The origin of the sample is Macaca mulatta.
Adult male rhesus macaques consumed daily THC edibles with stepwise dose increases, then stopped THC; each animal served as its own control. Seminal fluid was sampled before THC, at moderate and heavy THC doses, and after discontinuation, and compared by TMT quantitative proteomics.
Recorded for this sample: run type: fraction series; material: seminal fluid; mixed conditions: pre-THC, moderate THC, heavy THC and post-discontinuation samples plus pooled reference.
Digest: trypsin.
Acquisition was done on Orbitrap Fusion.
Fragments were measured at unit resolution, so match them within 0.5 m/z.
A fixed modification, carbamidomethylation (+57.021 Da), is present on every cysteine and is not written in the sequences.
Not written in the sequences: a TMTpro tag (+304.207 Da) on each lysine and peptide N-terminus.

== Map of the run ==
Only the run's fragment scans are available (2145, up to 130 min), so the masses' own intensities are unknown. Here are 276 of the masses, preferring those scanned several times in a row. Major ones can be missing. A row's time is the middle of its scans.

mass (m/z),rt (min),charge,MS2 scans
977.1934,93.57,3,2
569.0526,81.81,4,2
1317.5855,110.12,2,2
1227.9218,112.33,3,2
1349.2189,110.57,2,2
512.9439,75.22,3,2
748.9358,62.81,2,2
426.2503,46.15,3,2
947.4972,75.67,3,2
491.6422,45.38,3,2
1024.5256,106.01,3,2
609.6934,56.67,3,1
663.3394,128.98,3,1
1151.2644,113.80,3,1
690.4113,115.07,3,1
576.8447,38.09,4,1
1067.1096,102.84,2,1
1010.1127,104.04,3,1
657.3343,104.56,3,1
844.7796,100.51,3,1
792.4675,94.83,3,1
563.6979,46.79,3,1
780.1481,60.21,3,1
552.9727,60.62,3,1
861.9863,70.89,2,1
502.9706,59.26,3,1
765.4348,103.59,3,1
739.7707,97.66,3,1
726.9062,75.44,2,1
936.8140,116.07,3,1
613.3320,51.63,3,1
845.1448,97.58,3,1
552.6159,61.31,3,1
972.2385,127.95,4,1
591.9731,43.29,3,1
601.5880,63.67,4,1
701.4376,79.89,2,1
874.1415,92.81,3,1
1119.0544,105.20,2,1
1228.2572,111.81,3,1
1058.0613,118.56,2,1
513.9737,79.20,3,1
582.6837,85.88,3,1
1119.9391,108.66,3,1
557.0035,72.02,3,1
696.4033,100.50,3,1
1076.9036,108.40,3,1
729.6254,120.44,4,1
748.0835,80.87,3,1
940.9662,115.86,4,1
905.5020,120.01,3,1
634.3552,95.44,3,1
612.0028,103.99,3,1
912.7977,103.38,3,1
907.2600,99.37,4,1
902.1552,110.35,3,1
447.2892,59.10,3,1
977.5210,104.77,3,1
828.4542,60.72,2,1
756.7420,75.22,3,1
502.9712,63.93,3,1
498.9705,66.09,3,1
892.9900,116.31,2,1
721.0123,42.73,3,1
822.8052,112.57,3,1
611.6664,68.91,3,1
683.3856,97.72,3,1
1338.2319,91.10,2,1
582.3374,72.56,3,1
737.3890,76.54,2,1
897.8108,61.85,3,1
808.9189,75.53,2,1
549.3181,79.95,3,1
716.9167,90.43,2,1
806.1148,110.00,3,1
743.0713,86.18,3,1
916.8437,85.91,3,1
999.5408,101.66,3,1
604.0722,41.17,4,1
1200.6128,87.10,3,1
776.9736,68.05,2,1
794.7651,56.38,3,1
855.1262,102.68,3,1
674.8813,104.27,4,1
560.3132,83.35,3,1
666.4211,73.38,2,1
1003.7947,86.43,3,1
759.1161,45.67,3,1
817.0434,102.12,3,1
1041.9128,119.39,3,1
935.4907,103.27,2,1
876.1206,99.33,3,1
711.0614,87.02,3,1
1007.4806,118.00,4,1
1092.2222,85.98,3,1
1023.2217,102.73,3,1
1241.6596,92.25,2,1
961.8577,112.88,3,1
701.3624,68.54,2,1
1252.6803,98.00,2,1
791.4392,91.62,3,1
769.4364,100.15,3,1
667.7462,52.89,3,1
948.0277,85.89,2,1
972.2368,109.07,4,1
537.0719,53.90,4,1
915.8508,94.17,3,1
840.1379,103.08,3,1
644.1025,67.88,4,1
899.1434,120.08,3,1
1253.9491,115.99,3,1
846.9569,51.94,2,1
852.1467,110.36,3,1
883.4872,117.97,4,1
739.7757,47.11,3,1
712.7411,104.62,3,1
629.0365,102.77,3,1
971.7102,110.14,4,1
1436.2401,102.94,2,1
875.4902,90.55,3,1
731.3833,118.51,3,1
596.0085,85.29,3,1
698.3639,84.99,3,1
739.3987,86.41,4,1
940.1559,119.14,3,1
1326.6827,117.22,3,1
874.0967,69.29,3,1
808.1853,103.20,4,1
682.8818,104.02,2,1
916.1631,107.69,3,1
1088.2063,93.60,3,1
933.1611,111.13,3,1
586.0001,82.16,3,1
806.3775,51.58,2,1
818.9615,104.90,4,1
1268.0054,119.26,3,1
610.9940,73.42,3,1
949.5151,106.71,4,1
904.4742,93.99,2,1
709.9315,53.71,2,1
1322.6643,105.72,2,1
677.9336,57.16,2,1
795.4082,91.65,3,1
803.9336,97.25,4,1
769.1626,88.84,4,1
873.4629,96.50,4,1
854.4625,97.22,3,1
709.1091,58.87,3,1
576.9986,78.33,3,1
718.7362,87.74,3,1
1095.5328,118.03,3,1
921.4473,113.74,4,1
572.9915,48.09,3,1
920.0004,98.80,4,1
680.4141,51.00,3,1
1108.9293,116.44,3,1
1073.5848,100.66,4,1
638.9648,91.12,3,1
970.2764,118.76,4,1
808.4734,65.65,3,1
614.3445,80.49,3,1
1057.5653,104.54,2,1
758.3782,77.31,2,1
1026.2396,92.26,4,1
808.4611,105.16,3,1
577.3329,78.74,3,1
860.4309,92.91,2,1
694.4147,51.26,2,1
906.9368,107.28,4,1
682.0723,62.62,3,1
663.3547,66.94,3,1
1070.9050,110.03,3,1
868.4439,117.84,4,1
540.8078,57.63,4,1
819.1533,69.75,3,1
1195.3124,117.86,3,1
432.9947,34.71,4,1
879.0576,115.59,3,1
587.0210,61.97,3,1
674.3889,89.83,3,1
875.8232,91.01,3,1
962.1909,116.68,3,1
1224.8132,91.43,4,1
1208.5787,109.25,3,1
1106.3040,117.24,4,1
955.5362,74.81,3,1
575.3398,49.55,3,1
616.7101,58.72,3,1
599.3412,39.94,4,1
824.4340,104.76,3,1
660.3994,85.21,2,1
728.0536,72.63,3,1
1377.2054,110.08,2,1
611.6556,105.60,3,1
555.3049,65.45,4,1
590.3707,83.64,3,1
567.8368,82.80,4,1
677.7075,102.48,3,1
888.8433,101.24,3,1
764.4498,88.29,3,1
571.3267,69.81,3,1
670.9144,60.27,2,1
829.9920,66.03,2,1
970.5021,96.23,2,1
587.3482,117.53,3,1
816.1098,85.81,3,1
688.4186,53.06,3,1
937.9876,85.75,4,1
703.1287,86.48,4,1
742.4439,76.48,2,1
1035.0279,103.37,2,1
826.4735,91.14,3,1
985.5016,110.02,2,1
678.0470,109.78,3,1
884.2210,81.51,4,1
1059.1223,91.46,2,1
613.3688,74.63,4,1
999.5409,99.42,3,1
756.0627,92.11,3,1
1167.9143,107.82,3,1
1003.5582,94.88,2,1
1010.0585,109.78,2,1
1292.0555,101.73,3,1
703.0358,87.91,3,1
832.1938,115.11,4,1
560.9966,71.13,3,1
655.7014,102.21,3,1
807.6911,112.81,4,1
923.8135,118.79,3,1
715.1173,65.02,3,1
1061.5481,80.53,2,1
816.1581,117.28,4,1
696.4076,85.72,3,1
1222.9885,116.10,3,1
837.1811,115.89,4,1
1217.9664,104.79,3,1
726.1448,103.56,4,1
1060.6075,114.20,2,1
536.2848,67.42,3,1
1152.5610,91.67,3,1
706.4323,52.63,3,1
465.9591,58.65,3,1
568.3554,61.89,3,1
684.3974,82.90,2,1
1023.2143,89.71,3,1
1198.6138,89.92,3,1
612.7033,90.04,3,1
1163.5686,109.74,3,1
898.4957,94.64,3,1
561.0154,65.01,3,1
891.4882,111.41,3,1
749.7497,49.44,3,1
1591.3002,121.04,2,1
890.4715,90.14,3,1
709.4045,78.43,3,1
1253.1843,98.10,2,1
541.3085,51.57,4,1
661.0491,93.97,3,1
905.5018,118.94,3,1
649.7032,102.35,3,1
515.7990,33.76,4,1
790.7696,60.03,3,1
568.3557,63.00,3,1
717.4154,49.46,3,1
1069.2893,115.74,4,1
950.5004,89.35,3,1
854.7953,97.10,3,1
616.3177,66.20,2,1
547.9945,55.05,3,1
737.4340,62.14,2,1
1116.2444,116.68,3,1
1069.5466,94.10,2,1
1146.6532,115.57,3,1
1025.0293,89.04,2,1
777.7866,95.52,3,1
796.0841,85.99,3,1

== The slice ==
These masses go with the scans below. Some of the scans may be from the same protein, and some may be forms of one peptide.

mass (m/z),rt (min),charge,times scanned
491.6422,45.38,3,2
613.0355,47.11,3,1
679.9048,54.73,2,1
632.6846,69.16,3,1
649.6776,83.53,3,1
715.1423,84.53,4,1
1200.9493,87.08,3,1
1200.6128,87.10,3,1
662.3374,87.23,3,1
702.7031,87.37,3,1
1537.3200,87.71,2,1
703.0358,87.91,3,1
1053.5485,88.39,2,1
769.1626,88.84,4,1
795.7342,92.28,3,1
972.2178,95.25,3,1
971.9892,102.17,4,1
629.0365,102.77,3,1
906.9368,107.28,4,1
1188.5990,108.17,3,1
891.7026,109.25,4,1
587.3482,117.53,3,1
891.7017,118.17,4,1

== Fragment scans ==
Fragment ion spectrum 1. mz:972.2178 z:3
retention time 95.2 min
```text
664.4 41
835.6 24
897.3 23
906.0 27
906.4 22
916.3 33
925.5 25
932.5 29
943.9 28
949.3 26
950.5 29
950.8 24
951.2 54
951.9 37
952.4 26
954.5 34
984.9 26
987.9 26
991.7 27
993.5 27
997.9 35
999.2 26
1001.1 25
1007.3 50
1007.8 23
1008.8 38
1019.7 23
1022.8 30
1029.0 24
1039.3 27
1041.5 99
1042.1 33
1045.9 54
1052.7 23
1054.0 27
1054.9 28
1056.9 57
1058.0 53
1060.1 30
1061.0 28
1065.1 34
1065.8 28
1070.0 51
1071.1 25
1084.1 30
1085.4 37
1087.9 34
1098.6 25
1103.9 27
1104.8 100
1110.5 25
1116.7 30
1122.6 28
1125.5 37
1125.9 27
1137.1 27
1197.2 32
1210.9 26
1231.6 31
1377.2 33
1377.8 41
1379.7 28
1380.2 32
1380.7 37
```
Marked peaks:
1104.8 → y8
1056.9 → y16++
1007.3 → y7
954.5 → b14++
916.3 → b6
1197.2 → b19++
1084.1 → b17++
906.0 → b13++
906.4 → y6
Candidate peptides:
  DGNVLLQEMQIQHPTASLIAK, very likely
From: Chaperonin containing TCP1 subunit 6B (CCT6B, A0A1D5QC11)

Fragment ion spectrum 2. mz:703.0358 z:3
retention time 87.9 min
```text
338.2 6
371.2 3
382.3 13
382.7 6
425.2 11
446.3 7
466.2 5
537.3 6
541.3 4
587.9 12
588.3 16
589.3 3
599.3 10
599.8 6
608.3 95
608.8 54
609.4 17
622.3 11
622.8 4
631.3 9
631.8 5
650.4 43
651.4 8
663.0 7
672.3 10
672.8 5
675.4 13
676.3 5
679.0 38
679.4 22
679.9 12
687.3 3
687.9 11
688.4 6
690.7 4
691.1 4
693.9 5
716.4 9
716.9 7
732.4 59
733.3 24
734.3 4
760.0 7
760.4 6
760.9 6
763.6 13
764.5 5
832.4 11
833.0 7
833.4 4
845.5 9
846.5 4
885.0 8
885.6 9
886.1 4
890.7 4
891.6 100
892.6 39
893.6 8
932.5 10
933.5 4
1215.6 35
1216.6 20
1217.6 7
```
Marked peaks:
891.6 → b5
608.3 → y11++
732.4 → y6
650.4 → b3
892.6 → b5 13C
679.0 → b10-H2O++
1215.6 → y11
733.3 → y6 13C
1216.6 → y11 13C
588.3 → y4
763.6 → b4
382.3 → b4++
675.4 → y5
587.9 → b8++
687.9 → b10++
832.4 → b13-H2O++
622.3 → b9-H2O++ or a3
425.2 → y3
932.5 → y8
599.3 → y11-H2O++
672.3 → y12++
845.5 → y7
631.3 → b9++
716.4 → b11++
885.0 → b14++
651.4 → b3 13C
760.0 → b12++
537.3 → b2
338.2 → y2
676.3 → y5 13C
764.5 → b4 13C
846.5 → y7 13C
933.5 → y8 13C
589.3 → y4 13C
Candidate peptides:
  TMLLQPGESLGSYSYR picked at isotope +1, near certain
From: Prostaglandin-H2 D-isomerase (PTGDS, F7EEW0)

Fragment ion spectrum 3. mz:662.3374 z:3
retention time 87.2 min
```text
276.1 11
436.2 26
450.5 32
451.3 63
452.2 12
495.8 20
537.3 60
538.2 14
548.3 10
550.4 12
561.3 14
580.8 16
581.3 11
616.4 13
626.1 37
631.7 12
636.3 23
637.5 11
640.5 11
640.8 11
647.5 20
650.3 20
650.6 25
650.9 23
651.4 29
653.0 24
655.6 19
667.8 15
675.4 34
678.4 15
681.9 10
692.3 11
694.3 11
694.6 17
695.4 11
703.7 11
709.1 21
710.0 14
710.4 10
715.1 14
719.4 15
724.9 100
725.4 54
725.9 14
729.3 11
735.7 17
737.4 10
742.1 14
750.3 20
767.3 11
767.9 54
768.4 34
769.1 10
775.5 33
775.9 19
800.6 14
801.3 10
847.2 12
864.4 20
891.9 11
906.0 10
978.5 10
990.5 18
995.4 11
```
Marked peaks:
724.9 → b10++
537.3 → y4
675.4 → b9++
775.5 → b11++
436.2 → y3
636.3 → y5
750.3 → y6
864.4 → y7
990.5 → b6
561.3 → b7++
538.2 → y4 13C
616.4 → b3
276.1 → y2
637.5 → y5 13C
995.4 → y8
906.0 → b13++
Candidate peptides:
  LVVDCVMNNVTCTR, near certain
From: Fatty acid binding protein 5 (FABP5, F6YIY5)

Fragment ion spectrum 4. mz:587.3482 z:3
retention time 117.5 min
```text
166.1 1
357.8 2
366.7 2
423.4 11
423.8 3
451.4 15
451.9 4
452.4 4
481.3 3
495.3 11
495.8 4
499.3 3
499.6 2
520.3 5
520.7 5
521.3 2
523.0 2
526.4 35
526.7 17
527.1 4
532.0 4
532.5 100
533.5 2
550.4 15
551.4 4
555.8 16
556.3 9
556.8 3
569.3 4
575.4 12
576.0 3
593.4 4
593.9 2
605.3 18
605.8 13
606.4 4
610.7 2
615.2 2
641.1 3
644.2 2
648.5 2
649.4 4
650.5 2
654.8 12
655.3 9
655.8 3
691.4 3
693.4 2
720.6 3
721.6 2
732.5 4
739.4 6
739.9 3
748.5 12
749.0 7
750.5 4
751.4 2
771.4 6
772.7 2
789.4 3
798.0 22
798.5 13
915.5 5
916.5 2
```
Marked peaks:
532.5 → b2
798.0 → b13++
605.3 → a3
748.5 → b12++
575.4 → y5
423.4 → b5++
495.3 → b7++
771.4 → y7
915.5 → y9
593.4 → b9++
732.5 → b4
533.5 → b2 13C
916.5 → y9 13C
Candidate peptides:
  QVTVLGSPVPVNVF, very likely
From: Carboxylic ester hydrolase (CES5A, F7AIM4)

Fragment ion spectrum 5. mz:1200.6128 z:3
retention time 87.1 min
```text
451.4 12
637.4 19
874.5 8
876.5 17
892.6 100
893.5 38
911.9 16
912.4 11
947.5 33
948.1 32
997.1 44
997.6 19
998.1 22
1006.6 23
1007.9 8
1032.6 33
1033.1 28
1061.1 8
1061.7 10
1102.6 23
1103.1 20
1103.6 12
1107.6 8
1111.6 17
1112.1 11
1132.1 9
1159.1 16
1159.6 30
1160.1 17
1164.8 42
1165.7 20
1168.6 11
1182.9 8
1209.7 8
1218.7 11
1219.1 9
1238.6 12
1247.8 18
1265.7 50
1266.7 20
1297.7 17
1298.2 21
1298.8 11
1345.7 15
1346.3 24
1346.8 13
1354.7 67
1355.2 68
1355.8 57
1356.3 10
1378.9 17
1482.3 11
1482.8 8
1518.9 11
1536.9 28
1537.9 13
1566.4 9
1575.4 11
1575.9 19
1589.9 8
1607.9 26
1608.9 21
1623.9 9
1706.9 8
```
Marked peaks:
892.6 → y5
1354.7 → b22++
1265.7 → y9
997.1 → b14++
1164.8 → y8
893.5 → y5 13C
1032.6 → b15++
947.5 → b13++
1536.9 → y12
1607.9 → y13
1102.6 → b17-H2O++
1006.6 → y6
1608.9 → y13 13C
1266.7 → y9 13C
1165.7 → y8 13C
637.4 → y2
1297.7 → b8 or b21++
1111.6 → b17++
1378.9 → y10
876.5 → b11++
1159.1 → b18-H2O++
911.9 → b12++
1345.7 → b22-H2O++
1537.9 → y12 13C
451.4 → y1
1218.7 → b19++
1482.3 → b25++
1575.4 → b26++
1518.9 → y12-H2O
1623.9 → b10
1566.4 → b26-H2O++
1107.6 → y7
1706.9 → y14
1209.7 → b19-H2O++
1589.9 → y13-H2O or y26-H2O++
874.5 → y5-H2O
1061.1 → b16++
Candidate peptides:
  VQNHCQEPYYQAAVAGTLTGTNPGTWK, near certain
From: Complement C1r subcomponent-like protein (C1RL, H9EXP2)

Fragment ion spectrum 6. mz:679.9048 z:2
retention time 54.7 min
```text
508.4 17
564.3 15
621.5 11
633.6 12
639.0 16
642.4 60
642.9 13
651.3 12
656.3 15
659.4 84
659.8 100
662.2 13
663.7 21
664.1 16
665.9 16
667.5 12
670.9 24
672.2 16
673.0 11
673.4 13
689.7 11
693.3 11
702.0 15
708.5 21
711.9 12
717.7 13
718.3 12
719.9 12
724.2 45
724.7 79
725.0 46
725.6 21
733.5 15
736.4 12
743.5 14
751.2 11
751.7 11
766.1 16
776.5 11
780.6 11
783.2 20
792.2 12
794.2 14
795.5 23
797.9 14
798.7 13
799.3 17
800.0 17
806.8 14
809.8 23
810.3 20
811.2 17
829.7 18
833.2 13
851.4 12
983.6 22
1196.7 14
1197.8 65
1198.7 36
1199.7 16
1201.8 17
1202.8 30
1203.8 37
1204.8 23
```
Marked peaks:
642.4 → b7++
670.9 → p-H2O++
795.5 → y5
983.6 → y7
708.5 → y4
508.4 → y2
564.3 → b3
651.3 → b4
851.4 → b6
621.5 → y3
Candidate peptides:
  AGMSSLKG, very likely
From: Chaperonin containing TCP1 subunit 6B (CCT6B, A0A1D5QC11)

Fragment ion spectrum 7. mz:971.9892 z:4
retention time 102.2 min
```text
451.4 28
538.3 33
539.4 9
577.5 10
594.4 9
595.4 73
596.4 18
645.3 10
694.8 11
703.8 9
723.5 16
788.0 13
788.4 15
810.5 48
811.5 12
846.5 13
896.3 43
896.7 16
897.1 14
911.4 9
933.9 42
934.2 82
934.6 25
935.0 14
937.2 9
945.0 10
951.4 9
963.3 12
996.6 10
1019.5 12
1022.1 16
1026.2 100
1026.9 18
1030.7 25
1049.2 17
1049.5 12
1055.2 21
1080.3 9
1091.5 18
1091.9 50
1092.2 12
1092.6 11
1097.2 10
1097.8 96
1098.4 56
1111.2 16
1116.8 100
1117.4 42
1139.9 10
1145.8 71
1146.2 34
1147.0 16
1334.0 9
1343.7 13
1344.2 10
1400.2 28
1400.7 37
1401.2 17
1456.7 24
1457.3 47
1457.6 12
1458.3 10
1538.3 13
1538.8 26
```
Marked peaks:
1026.2 → b24+++
1116.8 → b27+++
1097.8 → y16++
934.2 → b22+++
595.4 → y3
1145.8 → b28+++
810.5 → y5
896.3 → b21+++
538.3 → y2
451.4 → y1
1400.2 → b22++
1055.2 → b25+++
596.4 → y3 13C
723.5 → y4
846.5 → b13++
1538.3 → b24++
1343.7 → b21++
811.5 → y5 13C
577.5 → y3-H2O
703.8 → b10++
911.4 → b14++
539.4 → y2 13C
Candidate peptides:
  SPHWGSTYSVSVVETDYDHYALLYSQGSK, very likely
From: Prostaglandin-H2 D-isomerase (PTGDS, F7EEW0)

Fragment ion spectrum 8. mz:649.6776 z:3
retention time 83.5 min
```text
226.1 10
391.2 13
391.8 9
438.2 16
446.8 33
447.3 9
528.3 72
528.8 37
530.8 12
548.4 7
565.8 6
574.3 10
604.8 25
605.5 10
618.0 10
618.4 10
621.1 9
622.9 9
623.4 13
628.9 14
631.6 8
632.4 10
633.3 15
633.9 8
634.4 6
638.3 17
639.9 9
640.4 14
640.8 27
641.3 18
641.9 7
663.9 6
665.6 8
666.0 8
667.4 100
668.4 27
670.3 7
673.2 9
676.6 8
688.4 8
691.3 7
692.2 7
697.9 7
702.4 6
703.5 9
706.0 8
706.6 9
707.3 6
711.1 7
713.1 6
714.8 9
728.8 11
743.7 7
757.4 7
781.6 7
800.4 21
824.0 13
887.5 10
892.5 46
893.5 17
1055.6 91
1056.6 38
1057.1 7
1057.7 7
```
Marked peaks:
667.4 → b3
1055.6 → y9
528.3 → y9++
892.5 → b5
1056.6 → y9 13C
446.8 → b5++
640.8 → y11++
668.4 → b3 13C
800.4 → y6
893.5 → b5 13C
530.8 → b7++
887.5 → y7
574.3 → b8++
622.9 → b9++
703.5 → y5
697.9 → y12++
Candidate peptides:
  FTNPQPASPWDNLR, very likely
From: Carboxylic ester hydrolase (CES5A, F7AIM4)

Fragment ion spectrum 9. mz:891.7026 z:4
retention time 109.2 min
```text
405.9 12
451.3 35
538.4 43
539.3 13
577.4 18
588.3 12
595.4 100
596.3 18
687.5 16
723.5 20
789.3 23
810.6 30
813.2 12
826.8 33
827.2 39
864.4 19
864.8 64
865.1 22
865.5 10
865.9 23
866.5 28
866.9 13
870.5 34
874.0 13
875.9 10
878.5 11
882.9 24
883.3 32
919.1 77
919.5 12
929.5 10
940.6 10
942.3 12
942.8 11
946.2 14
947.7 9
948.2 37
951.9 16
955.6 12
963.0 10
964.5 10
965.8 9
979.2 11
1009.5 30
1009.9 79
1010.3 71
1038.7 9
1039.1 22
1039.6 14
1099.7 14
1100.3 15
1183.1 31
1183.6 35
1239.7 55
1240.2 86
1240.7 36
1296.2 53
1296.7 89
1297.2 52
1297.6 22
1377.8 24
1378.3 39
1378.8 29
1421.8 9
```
Relative to scan 7, this peptide measures about 321.15 Da lighter. Shared peaks include scan 7's y1, y2, y3, y4 and y5. Shifted by that mass, divided by the ion's charge: scan 7's b21++ to 1183.1 (b18++ here), b22++ to 1239.7 (b19++ here), b24++ to 1377.8 (b21++ here).
Marked peaks:
595.4 → y3
1239.7 → b19++
1296.2 → b20++
538.4 → y2
827.2 → y19+++
451.3 → y1
1183.1 → b18++
810.6 → y5
1377.8 → b21++
723.5 → y4
596.3 → y3 13C
577.4 → y3-H2O
539.3 → y2 13C
405.9 → y5++
955.6 → y6-H2O
Candidate peptides:
  WGSTYSVSVVETDYDHYALLYSQGSK, very likely
From: Prostaglandin-H2 D-isomerase (PTGDS, F7EEW0)

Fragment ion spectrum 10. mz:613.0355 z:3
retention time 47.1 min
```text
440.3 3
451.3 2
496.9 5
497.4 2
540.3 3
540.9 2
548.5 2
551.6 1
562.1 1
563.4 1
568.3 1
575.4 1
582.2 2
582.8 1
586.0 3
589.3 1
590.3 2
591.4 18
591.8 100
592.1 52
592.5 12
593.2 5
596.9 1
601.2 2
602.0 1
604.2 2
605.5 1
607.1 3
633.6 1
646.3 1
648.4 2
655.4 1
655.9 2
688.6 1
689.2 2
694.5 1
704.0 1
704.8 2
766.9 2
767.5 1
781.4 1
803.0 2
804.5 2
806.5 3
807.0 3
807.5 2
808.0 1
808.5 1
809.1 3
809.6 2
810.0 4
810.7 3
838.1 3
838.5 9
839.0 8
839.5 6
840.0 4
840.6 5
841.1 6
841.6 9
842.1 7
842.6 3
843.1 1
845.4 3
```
Marked peaks:
496.9 → b4++
540.3 → b5++
845.4 → y4
451.3 → y1
Candidate peptides:
  KAALSM(ox)CK, very likely
From: Prostaglandin-H2 D-isomerase (PTGDS, F7EEW0)

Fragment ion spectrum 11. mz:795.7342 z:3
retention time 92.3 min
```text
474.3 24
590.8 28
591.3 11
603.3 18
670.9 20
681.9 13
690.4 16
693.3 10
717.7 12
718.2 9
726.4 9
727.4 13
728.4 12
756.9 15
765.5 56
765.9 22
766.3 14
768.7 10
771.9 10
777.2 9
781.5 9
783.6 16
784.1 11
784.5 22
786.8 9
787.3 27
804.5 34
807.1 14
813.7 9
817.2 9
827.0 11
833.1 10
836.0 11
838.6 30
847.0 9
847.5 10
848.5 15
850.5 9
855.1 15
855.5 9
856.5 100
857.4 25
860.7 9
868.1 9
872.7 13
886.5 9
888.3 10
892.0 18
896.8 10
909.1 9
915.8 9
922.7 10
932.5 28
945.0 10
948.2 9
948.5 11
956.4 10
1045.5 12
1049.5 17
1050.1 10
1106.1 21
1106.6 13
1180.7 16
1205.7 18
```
Marked peaks:
856.5 → b5
765.5 → y12++
804.5 → y6
590.8 → b8++
932.5 → y7
857.4 → b5 13C
474.3 → y3
1106.1 → b16++
670.9 → b9++
892.0 → b13++
1205.7 → y9
603.3 → y4
1049.5 → b7-H2O or b15++
1180.7 → b8
690.4 → y5
848.5 → b12++
727.4 → b10++
1045.5 → y8
956.4 → b14++
847.0 → y13++
Candidate peptides:
  EATSYPNLCLQNSEWLR, near certain
From: Carboxylic ester hydrolase (CES5A, F7AIM4)

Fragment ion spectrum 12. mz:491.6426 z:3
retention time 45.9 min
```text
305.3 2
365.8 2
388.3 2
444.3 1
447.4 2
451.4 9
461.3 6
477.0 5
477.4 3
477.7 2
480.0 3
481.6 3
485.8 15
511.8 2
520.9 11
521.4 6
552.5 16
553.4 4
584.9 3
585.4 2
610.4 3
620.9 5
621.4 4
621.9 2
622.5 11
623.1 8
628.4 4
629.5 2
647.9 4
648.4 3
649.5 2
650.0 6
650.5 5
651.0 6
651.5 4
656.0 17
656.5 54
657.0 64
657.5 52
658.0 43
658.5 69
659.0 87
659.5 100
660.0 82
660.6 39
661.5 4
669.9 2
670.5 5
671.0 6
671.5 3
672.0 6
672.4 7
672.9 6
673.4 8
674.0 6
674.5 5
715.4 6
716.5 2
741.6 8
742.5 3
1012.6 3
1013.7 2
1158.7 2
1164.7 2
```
Marked peaks:
552.5 → y2
485.8 → p-H2O+++
451.4 → y1
715.4 → y3
553.4 → y2 13C
1012.6 → y6
716.5 → y3 13C
511.8 → b6++
1013.7 → y6 13C
Candidate peptides:
  RPSLYTK, very likely
From: Prostate-specific antigen (KLK3, P33619)

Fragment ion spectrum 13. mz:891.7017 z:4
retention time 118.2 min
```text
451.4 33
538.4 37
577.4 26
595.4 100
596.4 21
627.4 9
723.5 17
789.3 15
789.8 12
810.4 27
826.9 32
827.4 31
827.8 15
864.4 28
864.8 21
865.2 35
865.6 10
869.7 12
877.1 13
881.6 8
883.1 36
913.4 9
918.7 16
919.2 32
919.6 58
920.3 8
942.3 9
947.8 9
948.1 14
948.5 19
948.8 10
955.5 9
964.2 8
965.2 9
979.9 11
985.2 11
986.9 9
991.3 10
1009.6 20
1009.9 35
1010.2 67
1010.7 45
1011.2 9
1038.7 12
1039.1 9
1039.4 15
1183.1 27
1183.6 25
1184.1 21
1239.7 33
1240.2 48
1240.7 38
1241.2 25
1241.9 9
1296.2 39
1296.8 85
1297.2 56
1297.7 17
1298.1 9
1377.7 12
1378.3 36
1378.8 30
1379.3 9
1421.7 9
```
The same precursor as scan 9, but 9 min later. The peaks in common include scan 9's b20++, b21++, y1, y2, y3, y4, y5 and y19+++.
Marked peaks:
595.4 → y3
1240.2 → y19++
1296.2 → b20++
538.4 → y2
1239.7 → b19++
451.4 → y1
827.4 → y19+++
810.4 → y5
1183.1 → b18++
577.4 → y3-H2O
596.4 → y3 13C
723.5 → y4
1377.7 → b21++
1421.7 → b22++
955.5 → y6-H2O
Candidate peptides:
  WGSTYSVSVVETDYDHYALLYSQGSK, very likely
From: Prostaglandin-H2 D-isomerase (PTGDS, F7EEW0)

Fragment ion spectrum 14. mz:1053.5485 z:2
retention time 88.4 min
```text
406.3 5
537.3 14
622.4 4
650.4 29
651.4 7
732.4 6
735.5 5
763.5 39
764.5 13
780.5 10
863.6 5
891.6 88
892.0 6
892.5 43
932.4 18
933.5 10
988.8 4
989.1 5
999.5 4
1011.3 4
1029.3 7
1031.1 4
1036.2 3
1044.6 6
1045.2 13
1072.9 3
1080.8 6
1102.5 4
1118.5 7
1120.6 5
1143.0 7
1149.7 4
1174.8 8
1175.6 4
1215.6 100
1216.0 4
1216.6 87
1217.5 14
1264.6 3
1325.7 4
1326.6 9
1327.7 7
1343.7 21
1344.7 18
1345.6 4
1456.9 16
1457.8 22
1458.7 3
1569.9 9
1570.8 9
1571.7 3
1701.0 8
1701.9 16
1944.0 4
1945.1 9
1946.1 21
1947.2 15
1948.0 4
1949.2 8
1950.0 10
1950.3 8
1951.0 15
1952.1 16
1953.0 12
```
Marked peaks:
1215.6 → y11
891.6 → b5
763.5 → b4
650.4 → b3
1343.7 → y12
1344.7 → y12 13C
932.4 → y8
1456.9 → y13
537.3 → b2
764.5 → b4 13C
933.5 → y8 13C
1570.8 → y14 13C
1326.6 → y12-NH3
1569.9 → y14
1701.0 → y15
1174.8 → b8
1327.7 → y12-NH3 13C
651.4 → b3 13C
1118.5 → y10
732.4 → y6
863.6 → a5
735.5 → a4
406.3 → b1
1325.7 → y12-H2O
988.8 → b6
622.4 → a3
Candidate peptides:
  TMLLQPGESLGSYSYR, near certain
From: Prostaglandin-H2 D-isomerase (PTGDS, F7EEW0)

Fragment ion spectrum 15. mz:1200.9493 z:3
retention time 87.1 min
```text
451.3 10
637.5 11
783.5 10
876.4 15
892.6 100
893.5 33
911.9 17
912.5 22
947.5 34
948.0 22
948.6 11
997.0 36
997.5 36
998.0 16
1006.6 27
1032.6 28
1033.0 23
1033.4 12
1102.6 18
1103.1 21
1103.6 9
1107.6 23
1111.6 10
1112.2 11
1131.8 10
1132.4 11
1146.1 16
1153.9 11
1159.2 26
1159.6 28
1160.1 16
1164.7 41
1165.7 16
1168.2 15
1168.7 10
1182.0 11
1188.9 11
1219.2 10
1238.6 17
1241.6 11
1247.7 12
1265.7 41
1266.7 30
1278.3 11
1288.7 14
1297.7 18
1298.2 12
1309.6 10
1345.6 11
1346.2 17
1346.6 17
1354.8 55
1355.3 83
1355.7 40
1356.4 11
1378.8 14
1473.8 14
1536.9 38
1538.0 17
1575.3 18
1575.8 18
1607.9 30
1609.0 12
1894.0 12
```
Marked peaks:
892.6 → y5
1354.8 → b22++
1265.7 → y9
1164.7 → y8
1536.9 → y12
997.0 → b14++
947.5 → b13++
893.5 → y5 13C
1266.7 → y9 13C
1607.9 → y13
1032.6 → b15++
1006.6 → y6
1159.2 → b18-H2O++
1107.6 → y7
1297.7 → b8 or b21++
1575.3 → b26++
1102.6 → b17-H2O++
1538.0 → y12 13C
911.9 → b12++
1165.7 → y8 13C
876.4 → b11++
1168.2 → b18++
1288.7 → b21-H2O++
1378.8 → y10
1609.0 → y13 13C
1894.0 → b13
637.5 → y2
783.5 → b4
1111.6 → b17++
451.3 → y1
Candidate peptides:
  VQNHCQEPYYQAAVAGTLTGTNPGTWK picked at isotope +1, likely
From: Complement C1r subcomponent-like protein (C1RL, H9EXP2), if the peptide is right

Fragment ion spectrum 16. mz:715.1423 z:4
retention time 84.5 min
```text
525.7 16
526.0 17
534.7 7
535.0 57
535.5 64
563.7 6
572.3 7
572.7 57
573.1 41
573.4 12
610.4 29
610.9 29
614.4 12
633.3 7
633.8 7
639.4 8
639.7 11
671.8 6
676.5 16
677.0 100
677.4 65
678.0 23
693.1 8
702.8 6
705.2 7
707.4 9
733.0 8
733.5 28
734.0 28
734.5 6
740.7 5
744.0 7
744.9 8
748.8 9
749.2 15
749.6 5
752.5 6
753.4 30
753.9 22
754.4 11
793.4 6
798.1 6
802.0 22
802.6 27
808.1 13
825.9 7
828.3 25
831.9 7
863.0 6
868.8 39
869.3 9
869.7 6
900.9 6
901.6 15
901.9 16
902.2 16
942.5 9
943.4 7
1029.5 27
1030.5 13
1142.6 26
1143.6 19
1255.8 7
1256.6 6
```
Marked peaks:
677.0 → b6++
572.7 → b9+++
868.8 → b17+++
753.4 → y13++
733.5 → b7++
1029.5 → y9
1142.6 → y10
828.3 → y7
802.0 → b8++ or y14-H2O++
1143.6 → y10 13C
901.9 → b18+++
749.2 → b14+++
1030.5 → y9 13C
614.4 → y5
639.7 → b11+++
942.5 → y8
1255.8 → y11
943.4 → y8 13C
1256.6 → y11 13C
Candidate peptides:
  KLQCVDLHIISNDVCAQVH, near certain
From: Prostate-specific antigen (KLK3, P33619)

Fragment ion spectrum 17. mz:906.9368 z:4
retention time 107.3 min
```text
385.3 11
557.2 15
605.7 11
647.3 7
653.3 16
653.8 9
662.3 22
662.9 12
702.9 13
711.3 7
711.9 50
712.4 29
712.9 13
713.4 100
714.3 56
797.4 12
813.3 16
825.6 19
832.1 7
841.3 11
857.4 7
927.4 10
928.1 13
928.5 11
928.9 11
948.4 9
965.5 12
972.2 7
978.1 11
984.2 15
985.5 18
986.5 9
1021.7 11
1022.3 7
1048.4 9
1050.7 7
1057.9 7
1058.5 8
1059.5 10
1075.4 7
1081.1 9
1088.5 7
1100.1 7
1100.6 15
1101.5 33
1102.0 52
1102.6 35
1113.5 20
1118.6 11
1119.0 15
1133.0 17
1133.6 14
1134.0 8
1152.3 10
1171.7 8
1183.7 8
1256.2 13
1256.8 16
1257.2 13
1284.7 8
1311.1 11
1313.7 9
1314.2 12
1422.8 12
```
Marked peaks:
713.4 → y6
714.3 → y6 13C
1102.0 → y20++
711.9 → b12++
1113.5 → b9
985.5 → y9
1133.0 → b20++
653.3 → b3
984.2 → b17++
1256.2 → y23++
797.4 → b5
1422.8 → b12
1021.7 → y19++
1311.1 → b23-H2O++
385.3 → y3
928.5 → y8
841.3 → y7
927.4 → b16++
986.5 → y9 13C
1048.4 → b18++
1171.7 → y10
1183.7 → b21++
1284.7 → y24++
Candidate peptides:
  STCSGDSGGPLVCDGVLQGITSWGSQPCALPR picked at isotope +1, very likely
From: Prostate-specific antigen (KLK3, P33619)

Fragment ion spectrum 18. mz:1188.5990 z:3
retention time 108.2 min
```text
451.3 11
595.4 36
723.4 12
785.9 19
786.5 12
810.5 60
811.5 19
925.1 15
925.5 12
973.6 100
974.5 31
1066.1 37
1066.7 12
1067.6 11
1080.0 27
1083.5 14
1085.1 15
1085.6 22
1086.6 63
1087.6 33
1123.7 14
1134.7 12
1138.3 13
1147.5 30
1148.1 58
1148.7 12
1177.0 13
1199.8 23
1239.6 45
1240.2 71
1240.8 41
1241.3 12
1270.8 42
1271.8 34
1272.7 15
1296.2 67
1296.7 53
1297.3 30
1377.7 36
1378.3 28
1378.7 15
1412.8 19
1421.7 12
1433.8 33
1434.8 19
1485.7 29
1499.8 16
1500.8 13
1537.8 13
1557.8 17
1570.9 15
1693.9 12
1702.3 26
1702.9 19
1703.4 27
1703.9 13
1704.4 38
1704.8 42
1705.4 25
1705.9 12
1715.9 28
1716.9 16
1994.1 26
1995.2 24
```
Same neutral mass as scan 13, in a different charge state, but 10 min earlier. Shared peaks include scan 13's b19++, b20++, b21++, y1, y3, y4, y5 and y19++.
Marked peaks:
973.6 → y6
1240.2 → y19++
1296.2 → b20++
1086.6 → y7
810.5 → y5
1239.6 → b19++
1270.8 → y9
1066.1 → b16++
595.4 → y3
1377.7 → b21++
1433.8 → y10
1087.6 → y7 13C
974.5 → y6 13C
1147.5 → b17++ or y17++
1715.9 → b13
1994.1 → b15
1995.2 → b15 13C
1199.8 → y8
1085.6 → b7
811.5 → y5 13C
1434.8 → y10 13C
785.9 → y11++
1716.9 → b13 13C
1499.8 → b11
1570.9 → y11
925.1 → y13++
1500.8 → b11 13C
723.4 → y4
451.3 → y1
Candidate peptides:
  WGSTYSVSVVETDYDHYALLYSQGSK, near certain
From: Prostaglandin-H2 D-isomerase (PTGDS, F7EEW0)

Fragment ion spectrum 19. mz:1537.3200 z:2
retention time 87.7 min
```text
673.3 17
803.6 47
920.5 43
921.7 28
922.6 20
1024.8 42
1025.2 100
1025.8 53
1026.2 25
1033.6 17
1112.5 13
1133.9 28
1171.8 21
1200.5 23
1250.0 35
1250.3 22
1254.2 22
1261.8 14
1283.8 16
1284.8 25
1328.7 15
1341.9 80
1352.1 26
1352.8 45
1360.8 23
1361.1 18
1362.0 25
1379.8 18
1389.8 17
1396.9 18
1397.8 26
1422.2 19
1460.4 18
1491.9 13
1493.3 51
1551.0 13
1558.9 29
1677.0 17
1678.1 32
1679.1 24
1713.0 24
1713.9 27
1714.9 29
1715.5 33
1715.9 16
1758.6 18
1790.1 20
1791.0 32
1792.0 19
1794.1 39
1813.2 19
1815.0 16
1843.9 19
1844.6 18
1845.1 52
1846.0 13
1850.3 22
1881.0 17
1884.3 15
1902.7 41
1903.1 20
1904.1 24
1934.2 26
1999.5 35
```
Marked peaks:
803.6 → y4
920.5 → b5
1902.7 → y14
1713.9 → b12 13C
1713.0 → b12
1360.8 → y9
1790.1 → y13
1379.8 → b9-NH3
1396.9 → b9
1033.6 → b6
1677.0 → y12
1283.8 → b8
1261.8 → y8
Candidate peptides:
  LQCVDLHIISNDVCAQVHSQK picked at isotope +1, likely
  LQCVDLHIISN(deam)DVCAQVHSQK, long shot
A deamidated peptide is hard to tell from a heavier isotope of the unmodified one.
From: Prostate-specific antigen (KLK3, P33619)

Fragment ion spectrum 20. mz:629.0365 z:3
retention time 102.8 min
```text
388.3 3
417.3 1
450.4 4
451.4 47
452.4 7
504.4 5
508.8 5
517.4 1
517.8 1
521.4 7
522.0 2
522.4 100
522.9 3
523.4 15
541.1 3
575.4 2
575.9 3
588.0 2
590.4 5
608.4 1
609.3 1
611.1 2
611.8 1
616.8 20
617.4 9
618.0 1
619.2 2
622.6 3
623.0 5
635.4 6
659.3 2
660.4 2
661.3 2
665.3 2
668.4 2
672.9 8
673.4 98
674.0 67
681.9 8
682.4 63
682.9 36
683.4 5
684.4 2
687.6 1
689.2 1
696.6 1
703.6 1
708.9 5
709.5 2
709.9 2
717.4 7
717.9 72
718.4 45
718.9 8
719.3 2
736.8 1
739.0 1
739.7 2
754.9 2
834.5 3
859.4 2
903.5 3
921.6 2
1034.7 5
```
Marked peaks:
522.4 → y2
673.4 → b10-H2O++
717.9 → b11++
682.4 → b10++
451.4 → y1
616.8 → b9-H2O++
635.4 → y3
1034.7 → b7
708.9 → b11-H2O++
508.8 → b7-H2O++
590.4 → b3
504.4 → y2-H2O
903.5 → b6-H2O
575.4 → b8++
Candidate peptides:
  GIDPFSLDTLAK, near certain
From: Chaperonin containing TCP1 subunit 6B (CCT6B, A0A1D5QC11)

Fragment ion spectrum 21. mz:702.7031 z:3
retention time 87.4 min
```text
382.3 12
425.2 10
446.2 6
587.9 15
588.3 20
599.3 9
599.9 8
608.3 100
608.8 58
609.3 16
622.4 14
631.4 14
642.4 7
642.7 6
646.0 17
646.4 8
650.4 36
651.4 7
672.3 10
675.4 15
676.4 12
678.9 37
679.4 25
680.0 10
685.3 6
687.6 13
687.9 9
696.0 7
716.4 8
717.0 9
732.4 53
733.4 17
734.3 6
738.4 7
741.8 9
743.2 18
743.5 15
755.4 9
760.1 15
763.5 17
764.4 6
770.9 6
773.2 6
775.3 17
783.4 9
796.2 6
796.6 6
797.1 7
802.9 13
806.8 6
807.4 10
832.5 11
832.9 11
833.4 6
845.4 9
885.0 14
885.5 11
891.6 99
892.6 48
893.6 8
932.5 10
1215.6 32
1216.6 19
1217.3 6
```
The same neutral mass as scan 14, in a different charge state. Recurring here: that scan's b3, b4, b5, y6, y8 and y11.
Marked peaks:
608.3 → y11++
891.6 → b5
732.4 → y6
892.6 → b5 13C
678.9 → b10-H2O++
650.4 → b3
1215.6 → y11
588.3 → y4
1216.6 → y11 13C
733.4 → y6 13C
763.5 → b4
587.9 → b8++
760.1 → b12++
675.4 → y5
631.4 → b9++
622.4 → a3 or b9-H2O++
885.0 → b14++
832.5 → b13-H2O++
425.2 → y3
932.5 → y8
672.3 → y12++
687.9 → b10++
845.4 → y7
716.4 → b11++
651.4 → b3 13C
764.4 → b4 13C
Candidate peptides:
  TMLLQPGESLGSYSYR, near certain
From: Prostaglandin-H2 D-isomerase (PTGDS, F7EEW0)

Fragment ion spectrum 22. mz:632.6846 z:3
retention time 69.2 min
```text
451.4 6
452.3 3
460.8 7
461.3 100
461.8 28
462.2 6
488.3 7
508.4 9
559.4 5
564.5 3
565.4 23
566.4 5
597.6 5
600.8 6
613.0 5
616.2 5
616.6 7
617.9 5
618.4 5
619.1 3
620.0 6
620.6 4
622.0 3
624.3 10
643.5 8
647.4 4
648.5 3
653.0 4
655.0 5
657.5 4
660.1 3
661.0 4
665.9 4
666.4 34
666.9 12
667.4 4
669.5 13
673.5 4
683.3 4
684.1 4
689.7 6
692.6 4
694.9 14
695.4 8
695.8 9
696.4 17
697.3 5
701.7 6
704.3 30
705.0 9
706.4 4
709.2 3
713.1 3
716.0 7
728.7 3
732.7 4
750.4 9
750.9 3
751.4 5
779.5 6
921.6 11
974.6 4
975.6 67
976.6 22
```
Marked peaks:
461.3 → y6++
975.6 → b6
666.4 → b9++
565.4 → y3
976.6 → b6 13C
696.4 → y4
694.9 → b10++
921.6 → y6
508.4 → y2
451.4 → y1
559.4 → y8++
697.3 → y4 13C
566.4 → y3 13C
Candidate peptides:
  LCNSPVPQMGGK, near certain
From: Thrombospondin-2 (THBS2, A0A5F8A6G6)

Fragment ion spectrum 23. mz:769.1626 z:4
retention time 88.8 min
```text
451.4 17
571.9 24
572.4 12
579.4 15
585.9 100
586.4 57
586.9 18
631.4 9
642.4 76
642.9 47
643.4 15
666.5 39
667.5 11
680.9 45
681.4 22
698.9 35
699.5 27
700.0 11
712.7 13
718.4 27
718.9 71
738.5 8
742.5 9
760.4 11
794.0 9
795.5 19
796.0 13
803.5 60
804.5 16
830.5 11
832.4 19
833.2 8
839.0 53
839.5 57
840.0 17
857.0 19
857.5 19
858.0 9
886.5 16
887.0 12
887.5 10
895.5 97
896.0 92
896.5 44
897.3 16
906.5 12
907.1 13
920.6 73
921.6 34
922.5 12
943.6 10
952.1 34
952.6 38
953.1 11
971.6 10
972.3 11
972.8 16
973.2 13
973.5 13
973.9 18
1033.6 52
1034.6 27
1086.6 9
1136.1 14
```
Marked peaks:
585.9 → b7++
895.5 → y13++
642.4 → b8++
920.6 → b5
803.5 → y4
839.0 → y12++
1033.6 → b6
680.9 → y15+++ or y9++
666.5 → y3
698.9 → b9++
921.6 → b5 13C
952.1 → y14++
1034.6 → b6 13C
857.0 → b12++
795.5 → y11++
451.4 → y1
804.5 → y4 13C
579.4 → y2
906.5 → b13++
667.5 → y3 13C
742.5 → b10++
738.5 → y10++
Candidate peptides:
  LQCVDLHIISNDVCAQVHSQK picked at isotope +1, toss-up
  LQCVDLHIISN(deam)DVCAQVHSQK, long shot
A deamidated peptide is hard to tell from a heavier isotope of the unmodified one.
From: Prostate-specific antigen (KLK3, P33619), if the peptide is right

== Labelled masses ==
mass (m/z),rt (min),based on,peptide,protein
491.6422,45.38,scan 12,RPSLYTK,KLK3
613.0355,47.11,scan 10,KAALSM(ox)CK,PTGDS
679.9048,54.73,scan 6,AGMSSLKG,CCT6B
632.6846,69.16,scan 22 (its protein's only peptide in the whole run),LCNSPVPQMGGK,THBS2 (rests on one peptide)
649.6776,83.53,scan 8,FTNPQPASPWDNLR,CES5A
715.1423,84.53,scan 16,KLQCVDLHIISNDVCAQVH,KLK3
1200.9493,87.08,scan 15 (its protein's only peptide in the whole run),VQNHCQEPYYQAAVAGTLTGTNPGTWK picked at isotope +1 (uncertain),"C1RL, if the peptide is right (rests on one peptide)"
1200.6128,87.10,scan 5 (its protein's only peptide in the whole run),VQNHCQEPYYQAAVAGTLTGTNPGTWK,C1RL (rests on one peptide)
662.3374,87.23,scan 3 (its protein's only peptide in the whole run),LVVDCVMNNVTCTR,FABP5 (rests on one peptide)
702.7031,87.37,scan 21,TMLLQPGESLGSYSYR,PTGDS
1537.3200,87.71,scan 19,LQCVDLHIISNDVCAQVHSQK picked at isotope +1 (uncertain),KLK3
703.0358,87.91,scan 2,TMLLQPGESLGSYSYR picked at isotope +1,PTGDS
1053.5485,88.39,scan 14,TMLLQPGESLGSYSYR,PTGDS
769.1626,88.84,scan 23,LQCVDLHIISNDVCAQVHSQK picked at isotope +1 (uncertain),"KLK3, if the peptide is right"
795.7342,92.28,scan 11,EATSYPNLCLQNSEWLR,CES5A
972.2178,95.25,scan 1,DGNVLLQEMQIQHPTASLIAK,CCT6B
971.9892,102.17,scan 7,SPHWGSTYSVSVVETDYDHYALLYSQGSK,PTGDS
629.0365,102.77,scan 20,GIDPFSLDTLAK,CCT6B
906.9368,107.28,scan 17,STCSGDSGGPLVCDGVLQGITSWGSQPCALPR picked at isotope +1,KLK3
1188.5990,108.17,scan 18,WGSTYSVSVVETDYDHYALLYSQGSK,PTGDS
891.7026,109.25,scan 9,WGSTYSVSVVETDYDHYALLYSQGSK,PTGDS
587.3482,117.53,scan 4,QVTVLGSPVPVNVF,CES5A
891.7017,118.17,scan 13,WGSTYSVSVVETDYDHYALLYSQGSK,PTGDS

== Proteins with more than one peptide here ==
- Scans 1, 6 and 20: 3 peptides of Chaperonin containing TCP1 subunit 6B (CCT6B, A0A1D5QC11). These scans cover residues 59-79, 296-307 and 524-531 of its 531 residues.
- Scans 2, 7, 9, 10, 13, 14, 18 and 21: 4 peptides of Prostaglandin-H2 D-isomerase (PTGDS, F7EEW0). These scans cover residues 59-66 and 93-137 of its 190 residues.
- Scans 4, 8 and 11: 3 peptides of Carboxylic ester hydrolase (CES5A, F7AIM4). These scans cover residues 73-86 and 101-131 of its 604 residues.
- Scans 12, 16, 17 and 19: 4 peptides of Prostate-specific antigen (KLK3, P33619). These scans cover residues 170-191 and 207-245 of its 261 residues. Scan 23 may belong here too.